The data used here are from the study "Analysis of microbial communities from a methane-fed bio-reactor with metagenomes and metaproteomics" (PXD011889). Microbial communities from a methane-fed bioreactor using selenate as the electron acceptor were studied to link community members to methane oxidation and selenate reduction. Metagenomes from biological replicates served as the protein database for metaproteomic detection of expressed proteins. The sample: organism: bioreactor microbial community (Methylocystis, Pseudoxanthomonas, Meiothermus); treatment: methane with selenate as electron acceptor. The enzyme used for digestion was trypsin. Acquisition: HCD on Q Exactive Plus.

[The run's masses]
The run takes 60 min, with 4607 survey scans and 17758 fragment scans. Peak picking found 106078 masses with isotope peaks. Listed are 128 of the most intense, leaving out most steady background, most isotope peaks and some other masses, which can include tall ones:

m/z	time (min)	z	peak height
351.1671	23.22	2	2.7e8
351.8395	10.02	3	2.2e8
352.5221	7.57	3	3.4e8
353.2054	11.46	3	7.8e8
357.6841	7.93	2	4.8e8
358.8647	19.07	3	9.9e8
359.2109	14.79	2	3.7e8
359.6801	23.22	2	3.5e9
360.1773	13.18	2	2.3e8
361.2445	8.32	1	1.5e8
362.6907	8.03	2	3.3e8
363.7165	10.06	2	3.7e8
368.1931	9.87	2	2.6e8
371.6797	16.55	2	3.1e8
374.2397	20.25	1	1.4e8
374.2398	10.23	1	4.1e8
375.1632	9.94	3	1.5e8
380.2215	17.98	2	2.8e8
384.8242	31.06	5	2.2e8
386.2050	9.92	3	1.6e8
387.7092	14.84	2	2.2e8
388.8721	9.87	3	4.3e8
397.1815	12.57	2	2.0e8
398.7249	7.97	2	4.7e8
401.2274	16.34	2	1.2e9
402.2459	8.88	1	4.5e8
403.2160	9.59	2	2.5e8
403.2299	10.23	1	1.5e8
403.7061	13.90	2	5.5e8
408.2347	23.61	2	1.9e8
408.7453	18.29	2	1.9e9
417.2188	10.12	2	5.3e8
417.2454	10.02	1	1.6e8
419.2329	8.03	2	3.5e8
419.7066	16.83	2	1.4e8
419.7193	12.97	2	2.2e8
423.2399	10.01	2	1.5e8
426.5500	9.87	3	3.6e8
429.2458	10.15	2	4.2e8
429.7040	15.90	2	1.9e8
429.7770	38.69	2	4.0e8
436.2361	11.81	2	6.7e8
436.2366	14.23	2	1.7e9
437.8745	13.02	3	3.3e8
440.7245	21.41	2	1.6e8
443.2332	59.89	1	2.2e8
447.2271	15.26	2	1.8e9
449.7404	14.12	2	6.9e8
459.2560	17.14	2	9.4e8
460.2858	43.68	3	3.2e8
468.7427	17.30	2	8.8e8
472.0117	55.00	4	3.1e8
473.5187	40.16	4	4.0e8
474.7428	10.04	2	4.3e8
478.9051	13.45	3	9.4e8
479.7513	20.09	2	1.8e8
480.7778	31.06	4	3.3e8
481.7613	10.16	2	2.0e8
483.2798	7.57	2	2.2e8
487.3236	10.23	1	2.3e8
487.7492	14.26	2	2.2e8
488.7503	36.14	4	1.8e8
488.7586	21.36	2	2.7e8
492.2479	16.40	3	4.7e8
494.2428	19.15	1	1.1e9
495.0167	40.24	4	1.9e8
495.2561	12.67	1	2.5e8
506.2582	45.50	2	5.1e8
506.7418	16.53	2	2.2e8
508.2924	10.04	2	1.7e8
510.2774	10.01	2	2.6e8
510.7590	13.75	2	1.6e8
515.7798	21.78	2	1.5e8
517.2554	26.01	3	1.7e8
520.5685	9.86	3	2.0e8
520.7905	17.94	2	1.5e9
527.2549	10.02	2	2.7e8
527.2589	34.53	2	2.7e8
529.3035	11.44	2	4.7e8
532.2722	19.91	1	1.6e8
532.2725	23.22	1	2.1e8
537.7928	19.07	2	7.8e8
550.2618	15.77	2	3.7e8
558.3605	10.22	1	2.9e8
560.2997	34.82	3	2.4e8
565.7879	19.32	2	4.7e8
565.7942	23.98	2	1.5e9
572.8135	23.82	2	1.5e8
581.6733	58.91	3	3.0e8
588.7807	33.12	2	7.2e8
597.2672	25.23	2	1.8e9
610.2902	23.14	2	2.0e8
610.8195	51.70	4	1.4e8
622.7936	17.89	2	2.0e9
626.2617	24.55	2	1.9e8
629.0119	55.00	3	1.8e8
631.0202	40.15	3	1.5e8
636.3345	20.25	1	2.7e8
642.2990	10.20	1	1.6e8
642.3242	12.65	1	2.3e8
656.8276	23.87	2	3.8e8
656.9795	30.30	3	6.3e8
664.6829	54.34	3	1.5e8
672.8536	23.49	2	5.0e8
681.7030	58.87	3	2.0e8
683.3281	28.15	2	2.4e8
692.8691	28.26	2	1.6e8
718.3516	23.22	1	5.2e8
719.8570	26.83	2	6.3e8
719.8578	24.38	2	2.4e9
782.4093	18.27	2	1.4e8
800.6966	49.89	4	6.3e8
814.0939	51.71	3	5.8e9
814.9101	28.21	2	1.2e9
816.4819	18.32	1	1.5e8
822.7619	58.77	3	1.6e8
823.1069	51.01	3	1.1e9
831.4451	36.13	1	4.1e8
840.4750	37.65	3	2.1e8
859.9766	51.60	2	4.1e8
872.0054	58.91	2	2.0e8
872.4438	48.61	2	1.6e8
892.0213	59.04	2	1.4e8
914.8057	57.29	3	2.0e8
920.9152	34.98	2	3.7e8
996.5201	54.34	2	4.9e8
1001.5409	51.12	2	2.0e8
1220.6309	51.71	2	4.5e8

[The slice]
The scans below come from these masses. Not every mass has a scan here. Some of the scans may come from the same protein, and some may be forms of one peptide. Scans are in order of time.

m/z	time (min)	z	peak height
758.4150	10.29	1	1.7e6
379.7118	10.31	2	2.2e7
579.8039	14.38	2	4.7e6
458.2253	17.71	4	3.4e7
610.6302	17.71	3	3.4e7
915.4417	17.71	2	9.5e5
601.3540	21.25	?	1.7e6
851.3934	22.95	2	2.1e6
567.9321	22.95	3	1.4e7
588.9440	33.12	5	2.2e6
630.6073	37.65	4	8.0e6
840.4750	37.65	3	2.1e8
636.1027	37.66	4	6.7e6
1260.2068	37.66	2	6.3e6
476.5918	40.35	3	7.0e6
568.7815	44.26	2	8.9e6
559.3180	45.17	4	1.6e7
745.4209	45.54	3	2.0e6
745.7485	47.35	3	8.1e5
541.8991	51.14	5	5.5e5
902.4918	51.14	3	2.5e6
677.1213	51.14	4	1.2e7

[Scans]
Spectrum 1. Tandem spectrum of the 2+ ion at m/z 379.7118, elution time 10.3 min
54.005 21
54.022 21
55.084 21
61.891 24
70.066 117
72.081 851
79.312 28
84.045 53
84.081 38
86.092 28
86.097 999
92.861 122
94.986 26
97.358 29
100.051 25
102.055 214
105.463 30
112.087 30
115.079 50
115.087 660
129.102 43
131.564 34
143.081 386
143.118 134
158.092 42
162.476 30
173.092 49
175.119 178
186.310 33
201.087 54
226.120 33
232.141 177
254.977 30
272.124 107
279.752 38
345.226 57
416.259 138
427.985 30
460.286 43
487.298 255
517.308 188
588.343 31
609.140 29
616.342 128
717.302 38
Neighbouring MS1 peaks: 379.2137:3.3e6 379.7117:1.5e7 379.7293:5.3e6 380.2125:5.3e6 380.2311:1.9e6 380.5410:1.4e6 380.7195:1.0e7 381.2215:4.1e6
Peak assignments:
Imm-E-H2O	84.045
Imm-L/I	86.097
Imm-E	102.055
Imm-R-NH3	112.087
a(2)	115.087
b(2)	143.081
y(1)-NH3	158.092
internal AE-CO	173.092
y(1)	175.119
internal AE	201.087
y(2)	232.141
b(3)	272.124
y(3)	345.226
y(4)	416.259
y(5)	487.298
y(6)	616.342
ID: AAEAALGR
ID confidence: 0.99

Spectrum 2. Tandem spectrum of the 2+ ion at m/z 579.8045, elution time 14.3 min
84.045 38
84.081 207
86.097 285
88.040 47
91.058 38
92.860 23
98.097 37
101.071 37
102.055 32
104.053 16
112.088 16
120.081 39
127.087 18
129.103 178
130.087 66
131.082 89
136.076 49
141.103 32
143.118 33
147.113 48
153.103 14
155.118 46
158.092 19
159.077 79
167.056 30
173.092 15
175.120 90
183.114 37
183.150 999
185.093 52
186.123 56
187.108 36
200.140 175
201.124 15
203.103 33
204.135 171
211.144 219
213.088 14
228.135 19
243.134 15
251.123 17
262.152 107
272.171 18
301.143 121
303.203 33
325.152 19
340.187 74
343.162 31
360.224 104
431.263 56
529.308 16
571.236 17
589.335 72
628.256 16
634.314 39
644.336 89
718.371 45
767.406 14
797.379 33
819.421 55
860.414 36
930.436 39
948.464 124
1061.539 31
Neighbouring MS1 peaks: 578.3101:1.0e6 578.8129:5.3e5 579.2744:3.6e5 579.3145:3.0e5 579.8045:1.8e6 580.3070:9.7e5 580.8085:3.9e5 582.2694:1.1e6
Peak assignments:
Imm-E-H2O	84.045
Imm-K-NH3	84.081
Imm-L/I	86.097
Imm-E	102.055
y(1)-H2O	129.103
y(1)-NH3	130.087
internal GT-CO	131.082
y(1)	147.113
internal GT	159.077
internal TA	173.092
a(2)	183.150
y(2)-H2O	186.123
y(2)-NH3	187.108
y(2)	204.135
b(2)	211.144
internal AGV	228.135
internal IE	243.134
y(3)	303.203
b(3)	340.187
y(4)	360.224
y(5)	431.263
y(7)	589.335
y(8)	718.371
y(9)	819.421
y(10)	948.464
y(11)	1061.539
ID: PIETEGTAGVGK
ID confidence: 0.99

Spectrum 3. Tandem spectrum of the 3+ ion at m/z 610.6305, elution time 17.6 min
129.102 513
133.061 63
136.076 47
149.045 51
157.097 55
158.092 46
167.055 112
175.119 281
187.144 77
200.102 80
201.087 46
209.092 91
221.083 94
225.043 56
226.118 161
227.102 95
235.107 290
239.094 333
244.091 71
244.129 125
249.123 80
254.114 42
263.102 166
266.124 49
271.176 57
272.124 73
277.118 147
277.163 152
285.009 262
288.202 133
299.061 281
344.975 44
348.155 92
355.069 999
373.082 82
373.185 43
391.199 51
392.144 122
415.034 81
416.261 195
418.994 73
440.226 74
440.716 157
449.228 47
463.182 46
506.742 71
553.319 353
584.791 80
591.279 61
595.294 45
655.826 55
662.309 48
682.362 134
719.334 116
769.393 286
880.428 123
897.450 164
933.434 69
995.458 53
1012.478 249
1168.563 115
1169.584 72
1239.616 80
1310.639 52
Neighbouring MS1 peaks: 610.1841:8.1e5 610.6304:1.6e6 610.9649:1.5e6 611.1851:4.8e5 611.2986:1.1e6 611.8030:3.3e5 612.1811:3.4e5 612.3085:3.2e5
Peak assignments:
internal GV-CO	129.102
internal GV	157.097
y(1)-NH3	158.092
y(1)	175.119
internal AAG	200.102
internal EA	201.087
b(2)-H2O	226.118
b(2)-NH3	227.102
internal DF-CO	235.107
internal DQ	244.091
b(2)	244.129
internal FE-CO	249.123
internal EAA-H2O	254.114
internal DF	263.102
internal HQ	266.124
y(2)-NH3	271.176
internal EAA	272.124
internal FE	277.118
y(4)++	277.163
y(2)	288.202
internal FEA	348.155
b(3)-H2O	373.185
b(3)	391.199
internal DFE	392.144
y(3)	416.261
y(7)-H2O++	440.226
y(7)-NH3++	440.716
y(7)++	449.228
internal DFEA	463.182
y(8)++	506.742
y(4)	553.319
y(10)++	584.791
b(5)	591.279
y(12)++	655.826
b(6)	662.309
y(5)	682.362
b(7)	719.334
y(6)	769.393
y(7)-NH3	880.428
y(7)	897.450
b(9)	933.434
y(8)-NH3	995.458
y(8)	1012.478
y(10)	1168.563
y(11)	1239.616
y(12)	1310.639
ID: KDFEAAGVDQSEHQIR
ID confidence: 0.99

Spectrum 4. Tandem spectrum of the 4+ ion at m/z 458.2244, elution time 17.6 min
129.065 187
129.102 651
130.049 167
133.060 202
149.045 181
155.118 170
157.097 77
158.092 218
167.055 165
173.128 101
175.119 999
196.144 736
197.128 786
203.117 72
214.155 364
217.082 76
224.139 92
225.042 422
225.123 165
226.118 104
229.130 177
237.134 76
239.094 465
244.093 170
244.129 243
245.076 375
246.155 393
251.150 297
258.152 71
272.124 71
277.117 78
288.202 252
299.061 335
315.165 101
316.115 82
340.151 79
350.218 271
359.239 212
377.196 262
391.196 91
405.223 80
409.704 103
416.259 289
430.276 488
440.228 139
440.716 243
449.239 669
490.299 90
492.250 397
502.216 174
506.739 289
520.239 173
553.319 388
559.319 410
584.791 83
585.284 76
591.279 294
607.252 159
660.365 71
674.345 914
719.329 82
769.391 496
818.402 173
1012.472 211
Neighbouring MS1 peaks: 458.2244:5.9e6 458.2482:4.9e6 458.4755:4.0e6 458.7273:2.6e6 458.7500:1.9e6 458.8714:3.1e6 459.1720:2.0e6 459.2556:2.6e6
Same neutral mass as scan 3, in a different charge state and at about the same time. Recurring here: scan 3's y(1), y(2), y(3), y(4), y(6), y(8), y(8)++ and y(10)++.
Peak assignments:
y(1)-NH3	158.092
y(1)	175.119
b(2)-H2O	226.118
b(2)	244.129
internal EAA	272.124
y(2)	288.202
b(3)	391.196
b(8)++	409.704
y(3)	416.259
y(7)-H2O++	440.228
y(7)-NH3++	440.716
y(8)++	506.739
b(4)	520.239
y(4)	553.319
y(10)++	584.791
b(5)	591.279
b(7)	719.329
y(6)	769.391
b(8)	818.402
y(8)	1012.472
ID: KDFEAAGVDQSEHQIR
ID confidence: 0.99

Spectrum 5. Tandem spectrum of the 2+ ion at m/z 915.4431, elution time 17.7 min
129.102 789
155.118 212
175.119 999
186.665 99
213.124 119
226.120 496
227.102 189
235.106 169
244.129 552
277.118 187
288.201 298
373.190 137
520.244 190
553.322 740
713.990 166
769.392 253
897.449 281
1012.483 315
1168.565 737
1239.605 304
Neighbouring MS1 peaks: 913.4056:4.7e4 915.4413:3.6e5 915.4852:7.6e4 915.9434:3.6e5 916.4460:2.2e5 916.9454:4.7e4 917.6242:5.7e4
Same neutral mass as scan 3, at another charge and at about the same time. Recurring here: that scan's y(1), y(2), y(4), y(6), y(7), y(8), y(10) and y(11).
Peak assignments:
y(1)	175.119
b(2)-H2O	226.120
b(2)-NH3	227.102
b(2)	244.129
internal FE	277.118
y(2)	288.201
b(3)-H2O	373.190
b(4)	520.244
y(4)	553.322
y(6)	769.392
y(7)	897.449
y(8)	1012.483
y(10)	1168.565
y(11)	1239.605
ID: KDFEAAGVDQSEHQIR
ID confidence: 0.99

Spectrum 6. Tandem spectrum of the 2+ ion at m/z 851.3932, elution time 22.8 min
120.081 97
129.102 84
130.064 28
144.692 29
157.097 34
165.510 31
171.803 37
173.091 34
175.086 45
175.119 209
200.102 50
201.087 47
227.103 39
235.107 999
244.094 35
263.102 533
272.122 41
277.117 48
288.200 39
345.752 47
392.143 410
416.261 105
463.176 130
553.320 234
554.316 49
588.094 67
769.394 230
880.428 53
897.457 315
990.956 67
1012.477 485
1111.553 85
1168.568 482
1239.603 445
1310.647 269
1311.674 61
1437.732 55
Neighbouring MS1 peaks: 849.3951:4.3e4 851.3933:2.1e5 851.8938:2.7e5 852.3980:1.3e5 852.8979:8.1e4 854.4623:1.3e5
Compared with scan 4, this peptide measures about 128.10 Da lighter. The peaks in common include scan 4's y(1), y(2), y(3), y(4), y(6) and y(8). Shifted by that mass: scan 4's b(3) to 263.102 (b(2) here), b(4) to 392.143 (b(3) here), b(5) to 463.176 (b(4) here).
Peak assignments:
Imm-F	120.081
internal GV-CO	129.102
internal GV	157.097
internal EA-CO	173.091
y(1)	175.119
internal AAG	200.102
internal EA	201.087
a(2)	235.107
internal DQ	244.094
b(2)	263.102
internal EAA	272.122
internal FE	277.117
y(2)	288.200
b(3)	392.143
y(3)	416.261
b(4)	463.176
y(4)	553.320
y(6)	769.394
y(7)-NH3	880.428
y(7)	897.457
y(8)	1012.477
y(9)	1111.553
y(10)	1168.568
y(11)	1239.603
y(12)	1310.647
ID: DFEAAGVDQSEHQIR
ID confidence: 0.99

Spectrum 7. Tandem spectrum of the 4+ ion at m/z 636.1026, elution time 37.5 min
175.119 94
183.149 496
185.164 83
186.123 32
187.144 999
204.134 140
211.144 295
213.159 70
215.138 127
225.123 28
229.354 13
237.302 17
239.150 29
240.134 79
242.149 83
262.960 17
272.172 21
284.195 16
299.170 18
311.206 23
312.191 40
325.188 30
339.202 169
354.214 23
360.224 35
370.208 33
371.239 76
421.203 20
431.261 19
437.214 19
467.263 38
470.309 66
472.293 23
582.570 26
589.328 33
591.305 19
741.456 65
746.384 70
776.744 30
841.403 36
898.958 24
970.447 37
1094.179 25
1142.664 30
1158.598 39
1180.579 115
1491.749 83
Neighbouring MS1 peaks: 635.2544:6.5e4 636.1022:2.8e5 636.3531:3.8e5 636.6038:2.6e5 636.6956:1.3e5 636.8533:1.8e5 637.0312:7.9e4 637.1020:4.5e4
Peak assignments:
internal IP-CO	183.149
y(2)-H2O	186.123
a(2)	187.144
y(2)	204.134
internal IP	211.144
b(2)	215.138
internal LQ	242.149
a(3)	284.195
internal GLQ	299.170
b(3)	312.191
internal PLQ	339.202
internal QKP	354.214
y(4)	360.224
internal LQAG	370.208
y(9)++	421.203
y(5)	431.261
internal PLQAG	467.263
y(23)++++	582.570
y(7)	589.328
y(15)++	746.384
y(9)	841.403
y(10)	970.447
y(12)	1180.579
y(15)	1491.749
ID: TIPLQAGLQKPLTPIETEGTAGVGK, carrying a sodium ion in place of a proton (+21.982 Da) at an undetermined site
ID confidence: 0.40

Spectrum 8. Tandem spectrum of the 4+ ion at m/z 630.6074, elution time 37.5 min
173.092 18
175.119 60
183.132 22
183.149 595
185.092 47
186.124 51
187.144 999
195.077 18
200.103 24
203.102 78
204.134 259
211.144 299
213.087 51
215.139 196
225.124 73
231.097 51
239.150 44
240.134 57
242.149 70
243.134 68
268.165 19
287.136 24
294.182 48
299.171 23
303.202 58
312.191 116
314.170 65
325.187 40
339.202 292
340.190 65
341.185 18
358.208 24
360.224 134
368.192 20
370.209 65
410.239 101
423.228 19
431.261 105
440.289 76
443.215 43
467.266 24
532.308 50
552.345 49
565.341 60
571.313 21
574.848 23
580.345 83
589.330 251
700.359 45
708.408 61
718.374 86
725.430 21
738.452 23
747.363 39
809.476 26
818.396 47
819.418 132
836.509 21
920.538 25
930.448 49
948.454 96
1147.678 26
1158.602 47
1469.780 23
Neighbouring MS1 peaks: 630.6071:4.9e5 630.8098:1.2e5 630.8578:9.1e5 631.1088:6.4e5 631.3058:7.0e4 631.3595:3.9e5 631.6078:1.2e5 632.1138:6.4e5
Against scan 2, this peptide measures about 1360.81 Da heavier. The peaks in common include that scan's y(2), y(3), y(4), y(5), y(7), y(8), y(9) and y(10).
Peak assignments:
internal TA	173.092
internal IP-CO	183.149
y(2)-H2O	186.124
a(2)	187.144
internal QA	200.103
internal ET-CO	203.102
y(2)	204.134
internal IP	211.144
internal ET-H2O	213.087
b(2)	215.139
internal IE-H2O	225.124
internal ET	231.097
internal LQ	242.149
internal IE	243.134
internal GTAG	287.136
b(3)-H2O	294.182
internal GLQ	299.171
y(3)	303.202
b(3)	312.191
internal PLQ	339.202
y(4)	360.224
internal LQAG	370.209
internal PLQA	410.239
y(5)	431.261
internal KPLT	440.289
y(6)	532.308
b(11)-H2O++	565.341
y(7)-H2O	571.313
internal PLQAGL	580.345
y(7)	589.330
y(8)-H2O	700.359
y(8)	718.374
y(9)	819.418
y(10)-H2O	930.448
y(10)	948.454
b(11)	1147.678
y(12)	1158.602
y(15)	1469.780
ID: TIPLQAGLQKPLTPIETEGTAGVGK
ID confidence: 0.99

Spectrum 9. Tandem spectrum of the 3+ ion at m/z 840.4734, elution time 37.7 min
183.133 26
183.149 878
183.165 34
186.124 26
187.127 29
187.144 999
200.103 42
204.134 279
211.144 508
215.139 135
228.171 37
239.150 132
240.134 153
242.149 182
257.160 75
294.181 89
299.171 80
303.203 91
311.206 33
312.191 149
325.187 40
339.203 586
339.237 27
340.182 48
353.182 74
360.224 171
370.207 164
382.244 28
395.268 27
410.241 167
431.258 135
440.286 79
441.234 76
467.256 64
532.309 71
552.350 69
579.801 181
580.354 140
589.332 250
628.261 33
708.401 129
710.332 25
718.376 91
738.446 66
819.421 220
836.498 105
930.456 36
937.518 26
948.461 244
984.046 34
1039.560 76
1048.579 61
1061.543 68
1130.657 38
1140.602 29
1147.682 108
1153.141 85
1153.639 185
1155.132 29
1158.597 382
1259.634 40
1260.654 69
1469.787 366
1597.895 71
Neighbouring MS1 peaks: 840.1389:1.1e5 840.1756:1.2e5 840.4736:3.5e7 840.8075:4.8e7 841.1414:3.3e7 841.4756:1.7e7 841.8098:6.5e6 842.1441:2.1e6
The same neutral mass as scan 8, at another charge and at about the same time. Shared peaks include scan 8's y(5), y(6), y(7), y(8), y(9), y(10), y(12) and y(15).
Peak assignments:
internal IP-CO	183.149
y(2)-H2O	186.124
a(2)	187.144
internal QA	200.103
y(2)	204.134
internal IP	211.144
b(2)	215.139
internal LQ	242.149
internal QK	257.160
b(3)-H2O	294.181
internal GLQ	299.171
y(3)	303.203
b(3)	312.191
internal PLQ	339.203
internal KPL	339.237
y(4)	360.224
internal LQAG	370.207
internal PLQA	410.241
y(5)	431.258
internal KPLT	440.286
internal TPIE	441.234
y(6)	532.309
y(12)++	579.801
y(7)	589.332
y(8)	718.376
y(9)	819.421
y(10)-H2O	930.456
y(10)	948.461
y(20)++	984.046
y(21)-NH3++	1039.560
y(11)	1061.543
b(11)-NH3	1130.657
y(12)-H2O	1140.602
b(11)	1147.682
y(23)++	1153.141
y(23)++ isotope	1153.639
y(12)	1158.597
y(13)	1259.634
y(15)	1469.787
y(16)	1597.895
ID: TIPLQAGLQKPLTPIETEGTAGVGK
ID confidence: 0.99

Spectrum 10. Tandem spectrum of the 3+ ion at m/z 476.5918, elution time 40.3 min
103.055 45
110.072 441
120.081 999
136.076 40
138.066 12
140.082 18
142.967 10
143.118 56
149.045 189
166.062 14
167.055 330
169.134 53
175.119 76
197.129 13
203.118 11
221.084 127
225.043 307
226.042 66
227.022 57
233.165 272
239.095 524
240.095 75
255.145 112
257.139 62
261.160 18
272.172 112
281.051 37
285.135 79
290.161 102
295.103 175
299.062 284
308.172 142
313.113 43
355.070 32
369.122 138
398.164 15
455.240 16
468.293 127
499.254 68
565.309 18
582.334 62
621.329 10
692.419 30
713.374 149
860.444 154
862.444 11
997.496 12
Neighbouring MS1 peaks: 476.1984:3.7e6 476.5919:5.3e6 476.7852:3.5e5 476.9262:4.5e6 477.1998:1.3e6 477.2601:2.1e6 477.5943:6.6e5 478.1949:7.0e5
Peak assignments:
Imm-H	110.072
Imm-F	120.081
internal PV-CO	169.134
y(1)	175.119
internal PV	197.129
a(2)	233.165
y(2)-NH3	255.145
internal HF-CO	257.139
b(2)	261.160
y(2)	272.172
internal HF	285.135
internal GIH	308.172
internal GIHF	455.240
y(4)	468.293
y(8)++	499.254
y(5)-NH3	565.309
y(5)	582.334
y(6)	713.374
y(7)	860.444
y(8)	997.496
ID: FIGIHFMNPVPR
ID confidence: 0.99

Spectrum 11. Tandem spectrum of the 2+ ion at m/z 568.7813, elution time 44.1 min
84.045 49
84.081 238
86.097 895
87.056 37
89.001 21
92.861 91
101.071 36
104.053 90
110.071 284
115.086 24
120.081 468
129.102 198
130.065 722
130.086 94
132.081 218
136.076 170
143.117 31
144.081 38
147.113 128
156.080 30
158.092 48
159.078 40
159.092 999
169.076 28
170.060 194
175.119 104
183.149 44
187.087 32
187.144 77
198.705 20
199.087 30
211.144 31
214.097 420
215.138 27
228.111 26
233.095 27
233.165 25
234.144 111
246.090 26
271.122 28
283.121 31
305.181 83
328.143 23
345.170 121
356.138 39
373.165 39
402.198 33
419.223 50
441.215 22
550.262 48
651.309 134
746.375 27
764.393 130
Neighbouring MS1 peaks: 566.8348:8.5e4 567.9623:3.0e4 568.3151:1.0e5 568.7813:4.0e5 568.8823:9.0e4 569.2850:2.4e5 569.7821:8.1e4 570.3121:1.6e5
Peak assignments:
Imm-K-NH3	84.081
Imm-L/I	86.097
Imm-N	87.056
Imm-M	104.053
y(1)-H2O	129.102
y(1)-NH3	130.086
y(1)	147.113
Imm-W	159.092
internal LT-CO	187.144
internal LT	215.138
internal TM	233.095
y(2)	234.144
internal MN	246.090
y(3)	305.181
a(2)	345.170
b(2)	373.165
y(4)-NH3	402.198
y(4)	419.223
y(5)	550.262
y(6)	651.309
y(7)-H2O	746.375
y(7)	764.393
ID: WWLTMNASK
ID confidence: 0.99

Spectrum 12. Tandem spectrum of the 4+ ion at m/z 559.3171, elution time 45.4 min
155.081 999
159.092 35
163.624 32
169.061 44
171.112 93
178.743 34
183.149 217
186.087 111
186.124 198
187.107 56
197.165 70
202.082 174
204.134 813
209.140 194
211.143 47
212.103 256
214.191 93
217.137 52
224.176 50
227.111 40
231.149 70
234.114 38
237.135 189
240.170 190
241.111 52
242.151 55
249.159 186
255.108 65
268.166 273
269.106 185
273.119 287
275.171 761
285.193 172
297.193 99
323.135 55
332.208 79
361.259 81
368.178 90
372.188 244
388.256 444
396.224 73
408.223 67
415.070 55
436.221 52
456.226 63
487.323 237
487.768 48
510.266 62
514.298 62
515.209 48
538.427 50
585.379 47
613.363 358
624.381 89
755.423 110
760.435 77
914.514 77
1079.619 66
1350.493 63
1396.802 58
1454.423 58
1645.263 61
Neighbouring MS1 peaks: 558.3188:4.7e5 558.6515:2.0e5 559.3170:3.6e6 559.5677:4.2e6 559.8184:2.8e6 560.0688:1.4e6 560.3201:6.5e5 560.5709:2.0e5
Peak assignments:
y(2)-H2O	186.124
y(2)-NH3	187.107
y(2)	204.134
internal GGP	212.103
a(2)	214.191
b(2)-H2O	224.176
internal IAG	242.151
internal NSA-H2O	255.108
internal PGL	268.166
internal NSA	273.119
y(3)	275.171
internal NSAV	372.188
y(4)	388.256
internal PGLQ	396.224
y(5)	487.323
internal PGLQGG	510.266
b(5)	514.298
b(6)	613.363
y(6)	624.381
y(7)	755.423
b(7)	760.435
b(9)	914.514
y(11)	1079.619
ID: KINSAVFPGLQGGPLMHVIAGK
ID confidence: 0.99

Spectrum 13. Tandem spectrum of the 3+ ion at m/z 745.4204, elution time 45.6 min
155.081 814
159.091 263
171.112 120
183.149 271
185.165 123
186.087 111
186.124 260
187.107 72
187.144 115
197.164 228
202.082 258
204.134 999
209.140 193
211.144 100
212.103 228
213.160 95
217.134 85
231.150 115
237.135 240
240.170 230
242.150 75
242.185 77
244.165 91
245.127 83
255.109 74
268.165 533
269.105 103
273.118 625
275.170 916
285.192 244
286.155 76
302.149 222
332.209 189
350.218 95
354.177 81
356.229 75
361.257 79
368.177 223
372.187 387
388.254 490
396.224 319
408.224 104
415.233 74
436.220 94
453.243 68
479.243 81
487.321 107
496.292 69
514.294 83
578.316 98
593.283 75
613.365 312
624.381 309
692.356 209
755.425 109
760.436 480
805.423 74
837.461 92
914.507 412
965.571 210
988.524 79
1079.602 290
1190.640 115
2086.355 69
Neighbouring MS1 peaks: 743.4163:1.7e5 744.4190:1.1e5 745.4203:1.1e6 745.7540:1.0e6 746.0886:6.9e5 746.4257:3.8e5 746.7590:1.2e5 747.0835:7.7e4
The same neutral mass as scan 12, in a different charge state and at about the same time. Shared peaks include that scan's b(9), y(2), y(3), y(4), y(5), y(6), y(7) and y(11).
Peak assignments:
y(2)-H2O	186.124
y(2)-NH3	187.107
y(2)	204.134
internal GGP	212.103
internal IAG	242.150
b(2)	242.185
y(5)++	244.165
internal NSA-H2O	255.109
internal PGL	268.165
internal NSA	273.118
y(3)	275.170
internal FPG	302.149
internal HVI	350.218
b(3)	356.229
internal MHV	368.177
internal NSAV	372.187
y(4)	388.254
internal PGLQ	396.224
internal AVFP	415.233
internal PGLQG	453.243
internal PLMH	479.243
y(5)	487.321
b(5)-H2O	496.292
b(5)	514.294
b(6)	613.365
y(6)	624.381
y(7)	755.425
b(7)	760.436
b(9)	914.507
y(20)-NH3++	988.524
y(11)	1079.602
y(12)-NH3	1190.640
ID: KINSAVFPGLQGGPLMHVIAGK
ID confidence: 0.99

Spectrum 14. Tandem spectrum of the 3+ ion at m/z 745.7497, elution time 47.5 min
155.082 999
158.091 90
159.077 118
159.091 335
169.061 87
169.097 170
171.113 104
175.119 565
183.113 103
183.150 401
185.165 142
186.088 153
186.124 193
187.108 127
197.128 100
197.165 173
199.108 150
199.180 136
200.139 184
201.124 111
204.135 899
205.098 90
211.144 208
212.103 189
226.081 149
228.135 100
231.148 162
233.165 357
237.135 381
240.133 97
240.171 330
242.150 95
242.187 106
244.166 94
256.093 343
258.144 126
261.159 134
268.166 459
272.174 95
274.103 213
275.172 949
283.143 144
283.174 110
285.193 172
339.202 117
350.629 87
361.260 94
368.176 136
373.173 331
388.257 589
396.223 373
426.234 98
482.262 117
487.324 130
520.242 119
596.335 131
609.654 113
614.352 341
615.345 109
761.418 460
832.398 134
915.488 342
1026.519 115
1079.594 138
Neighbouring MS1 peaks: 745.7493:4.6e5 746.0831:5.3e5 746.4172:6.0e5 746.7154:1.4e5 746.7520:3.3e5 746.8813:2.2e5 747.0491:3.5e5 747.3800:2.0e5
Against scan 13, the neutral mass is about 0.99 Da heavier. Recurring here: that scan's b(2), y(2), y(3), y(4), y(5), y(5)++ and y(11). Moved by the same mass: that scan's b(6) to 614.352, b(7) to 761.418, b(9) to 915.488.
Peak assignments:
y(2)-H2O	186.124
y(2)-NH3	187.108
y(2)	204.135
internal GGP	212.103
internal IAG	242.150
b(2)	242.187
y(5)++	244.166
internal N(deam)SA-H2O	256.093
b(5)++	258.144
internal PGL	268.166
internal N(deam)SA	274.103
y(3)	275.172
b(3)-H2O	339.202
internal MHV	368.176
internal N(deam)SAV	373.173
y(4)	388.257
internal PGLQ	396.223
b(4)-H2O	426.234
y(5)	487.324
b(6)-H2O	596.335
b(6)	614.352
b(7)	761.418
b(9)	915.488
y(11)	1079.594
ID: KIN(deam)SAVFPGLQGGPLMHVIAGK
ID confidence: 0.75

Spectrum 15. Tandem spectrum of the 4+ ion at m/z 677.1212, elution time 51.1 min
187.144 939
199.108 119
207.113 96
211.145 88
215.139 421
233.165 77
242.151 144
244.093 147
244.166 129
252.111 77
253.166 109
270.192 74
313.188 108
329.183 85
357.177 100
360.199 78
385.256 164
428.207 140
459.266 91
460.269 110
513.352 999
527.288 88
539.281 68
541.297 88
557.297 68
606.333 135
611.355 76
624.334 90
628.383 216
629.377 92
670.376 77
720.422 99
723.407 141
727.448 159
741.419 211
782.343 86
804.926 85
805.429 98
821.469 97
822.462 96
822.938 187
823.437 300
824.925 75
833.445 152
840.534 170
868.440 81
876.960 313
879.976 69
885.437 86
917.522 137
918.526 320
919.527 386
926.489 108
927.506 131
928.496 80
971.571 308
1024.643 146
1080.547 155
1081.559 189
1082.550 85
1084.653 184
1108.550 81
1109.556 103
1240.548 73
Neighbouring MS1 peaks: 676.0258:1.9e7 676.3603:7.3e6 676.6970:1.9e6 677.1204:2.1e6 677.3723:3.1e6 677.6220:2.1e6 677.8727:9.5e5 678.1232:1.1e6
Peak assignments:
a(2)	187.144
b(2)	215.139
internal AGL	242.151
internal DAG	244.093
y(2)	244.166
internal NH	252.111
internal LR	270.192
internal AGLA	313.188
internal DAGL	357.177
y(4)	513.352
b(6)-H2O	539.281
b(6)	557.297
y(10)++	611.355
y(5)	628.383
b(7)	670.376
b(8)-H2O	723.407
y(6)	727.448
b(8)	741.419
y(14)++	804.926
y(14)++ isotope	805.429
y(15)-NH3++	824.925
y(15)++	833.445
y(7)	840.534
y(16)-NH3++	868.440
y(16)++	876.960
y(17)++	926.489
y(8)	971.571
y(9)	1084.653
ID: TLVDAGLAIVSGGTDNHLMLVDLRPK
ID confidence: 0.99

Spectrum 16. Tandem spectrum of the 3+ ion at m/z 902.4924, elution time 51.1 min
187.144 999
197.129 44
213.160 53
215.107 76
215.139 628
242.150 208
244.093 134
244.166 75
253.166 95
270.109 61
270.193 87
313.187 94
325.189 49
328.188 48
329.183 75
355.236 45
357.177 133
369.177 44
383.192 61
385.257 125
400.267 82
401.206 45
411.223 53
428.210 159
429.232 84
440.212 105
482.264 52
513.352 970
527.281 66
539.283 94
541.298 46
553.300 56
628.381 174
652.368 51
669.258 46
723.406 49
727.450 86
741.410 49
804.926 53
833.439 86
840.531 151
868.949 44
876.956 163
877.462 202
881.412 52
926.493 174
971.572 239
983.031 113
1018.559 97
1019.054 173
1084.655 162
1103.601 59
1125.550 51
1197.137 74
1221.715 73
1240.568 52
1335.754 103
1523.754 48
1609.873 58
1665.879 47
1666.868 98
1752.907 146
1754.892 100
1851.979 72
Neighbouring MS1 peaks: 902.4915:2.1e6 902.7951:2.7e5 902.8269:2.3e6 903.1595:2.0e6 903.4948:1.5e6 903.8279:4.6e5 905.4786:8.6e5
The same neutral mass as scan 15, at another charge and at about the same time. The peaks in common include scan 15's y(6), y(7), y(8), y(9), y(14)++, y(15)++, y(16)++ and y(17)++.
Peak assignments:
a(2)	187.144
b(2)-H2O	197.129
internal LV	213.160
b(2)	215.139
internal AGL	242.150
internal DAG	244.093
y(2)	244.166
internal LR	270.193
internal AGLA	313.187
internal LVD	328.188
internal GLAI	355.236
internal DAGL	357.177
y(3)	400.267
b(4)-H2O	411.223
b(4)	429.232
b(5)-H2O	482.264
y(4)	513.352
b(6)-H2O	539.283
y(5)	628.381
b(7)-H2O	652.368
b(8)-H2O	723.406
y(6)	727.450
b(8)	741.410
y(14)++	804.926
y(15)++	833.439
y(7)	840.531
y(16)++	876.956
y(16)++ isotope	877.462
y(17)++	926.493
y(8)	971.572
y(18)++	983.031
y(19)++	1018.559
y(19)++ isotope	1019.054
y(9)	1084.655
y(21)++	1103.601
y(10)	1221.715
y(11)	1335.754
y(15)	1665.879
y(16)	1752.907
y(17)	1851.979
ID: TLVDAGLAIVSGGTDNHLMLVDLRPK
ID confidence: 0.99

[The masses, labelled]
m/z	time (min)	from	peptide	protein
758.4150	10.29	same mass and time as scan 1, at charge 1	AAEAALGR	glyA
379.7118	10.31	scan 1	AAEAALGR	glyA
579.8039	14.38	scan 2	PIETEGTAGVGK	Methane monooxygenase/ammonia monooxygenase subunit B (A0A9W6GU36)
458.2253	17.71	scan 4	KDFEAAGVDQSEHQIR	DUF1476 domain-containing protein (A0A9W6GWQ6)
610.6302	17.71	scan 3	KDFEAAGVDQSEHQIR	DUF1476 domain-containing protein (A0A9W6GWQ6)
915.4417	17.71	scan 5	KDFEAAGVDQSEHQIR	DUF1476 domain-containing protein (A0A9W6GWQ6)
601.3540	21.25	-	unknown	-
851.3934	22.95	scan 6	DFEAAGVDQSEHQIR	DUF1476 domain-containing protein (A0A9W6GWQ6)
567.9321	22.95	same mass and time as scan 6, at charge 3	DFEAAGVDQSEHQIR	DUF1476 domain-containing protein (A0A9W6GWQ6)
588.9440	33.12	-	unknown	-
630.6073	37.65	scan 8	TIPLQAGLQKPLTPIETEGTAGVGK	Methane monooxygenase/ammonia monooxygenase subunit B (A0A9W6GU36)
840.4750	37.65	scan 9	TIPLQAGLQKPLTPIETEGTAGVGK	Methane monooxygenase/ammonia monooxygenase subunit B (A0A9W6GU36)
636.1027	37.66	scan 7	TIPLQAGLQKPLTPIETEGTAGVGK + a sodium ion in place of a proton (+21.982 Da) (site open) (only a guess)	Methane monooxygenase/ammonia monooxygenase subunit B (A0A9W6GU36), if the peptide is right
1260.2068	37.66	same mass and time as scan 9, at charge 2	TIPLQAGLQKPLTPIETEGTAGVGK	Methane monooxygenase/ammonia monooxygenase subunit B (A0A9W6GU36)
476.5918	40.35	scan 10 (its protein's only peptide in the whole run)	FIGIHFMNPVPR	hbdA (rests on one peptide)
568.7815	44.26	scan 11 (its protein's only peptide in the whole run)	WWLTMNASK	PRC-barrel domain-containing protein (A0A9W6LRV2) (rests on one peptide)
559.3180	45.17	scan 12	KINSAVFPGLQGGPLMHVIAGK	glyA
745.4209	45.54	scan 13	KINSAVFPGLQGGPLMHVIAGK	glyA
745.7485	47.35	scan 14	KIN(deam)SAVFPGLQGGPLMHVIAGK (uncertain)	glyA, if the peptide is right
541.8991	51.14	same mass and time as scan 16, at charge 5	TLVDAGLAIVSGGTDNHLMLVDLRPK	glyA
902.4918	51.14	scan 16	TLVDAGLAIVSGGTDNHLMLVDLRPK	glyA
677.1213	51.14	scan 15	TLVDAGLAIVSGGTDNHLMLVDLRPK	glyA

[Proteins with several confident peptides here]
- Scans 1, 12, 13, 15 and 16: 3 peptides of Serine hydroxymethyltransferase (glyA, A0A3G8M4P7, Methylocystis rosea). These scans cover residues 253-274, 303-328 and 334-341 of its 424 residues. Scan 14 may belong here too.
- Scans 2, 8 and 9: 2 peptides of Methane monooxygenase/ammonia monooxygenase subunit B (LMG27198_06180, A0A9W6GU36, Methylocystis echinoides). These scans cover residues 257-281 of its 419 residues. Scan 7 may belong here too.
- Scans 3, 4, 5 and 6: 2 peptides of DUF1476 domain-containing protein (LMG27198_33280, A0A9W6GWQ6, Methylocystis echinoides). These scans cover residues 101-116 of its 134 residues.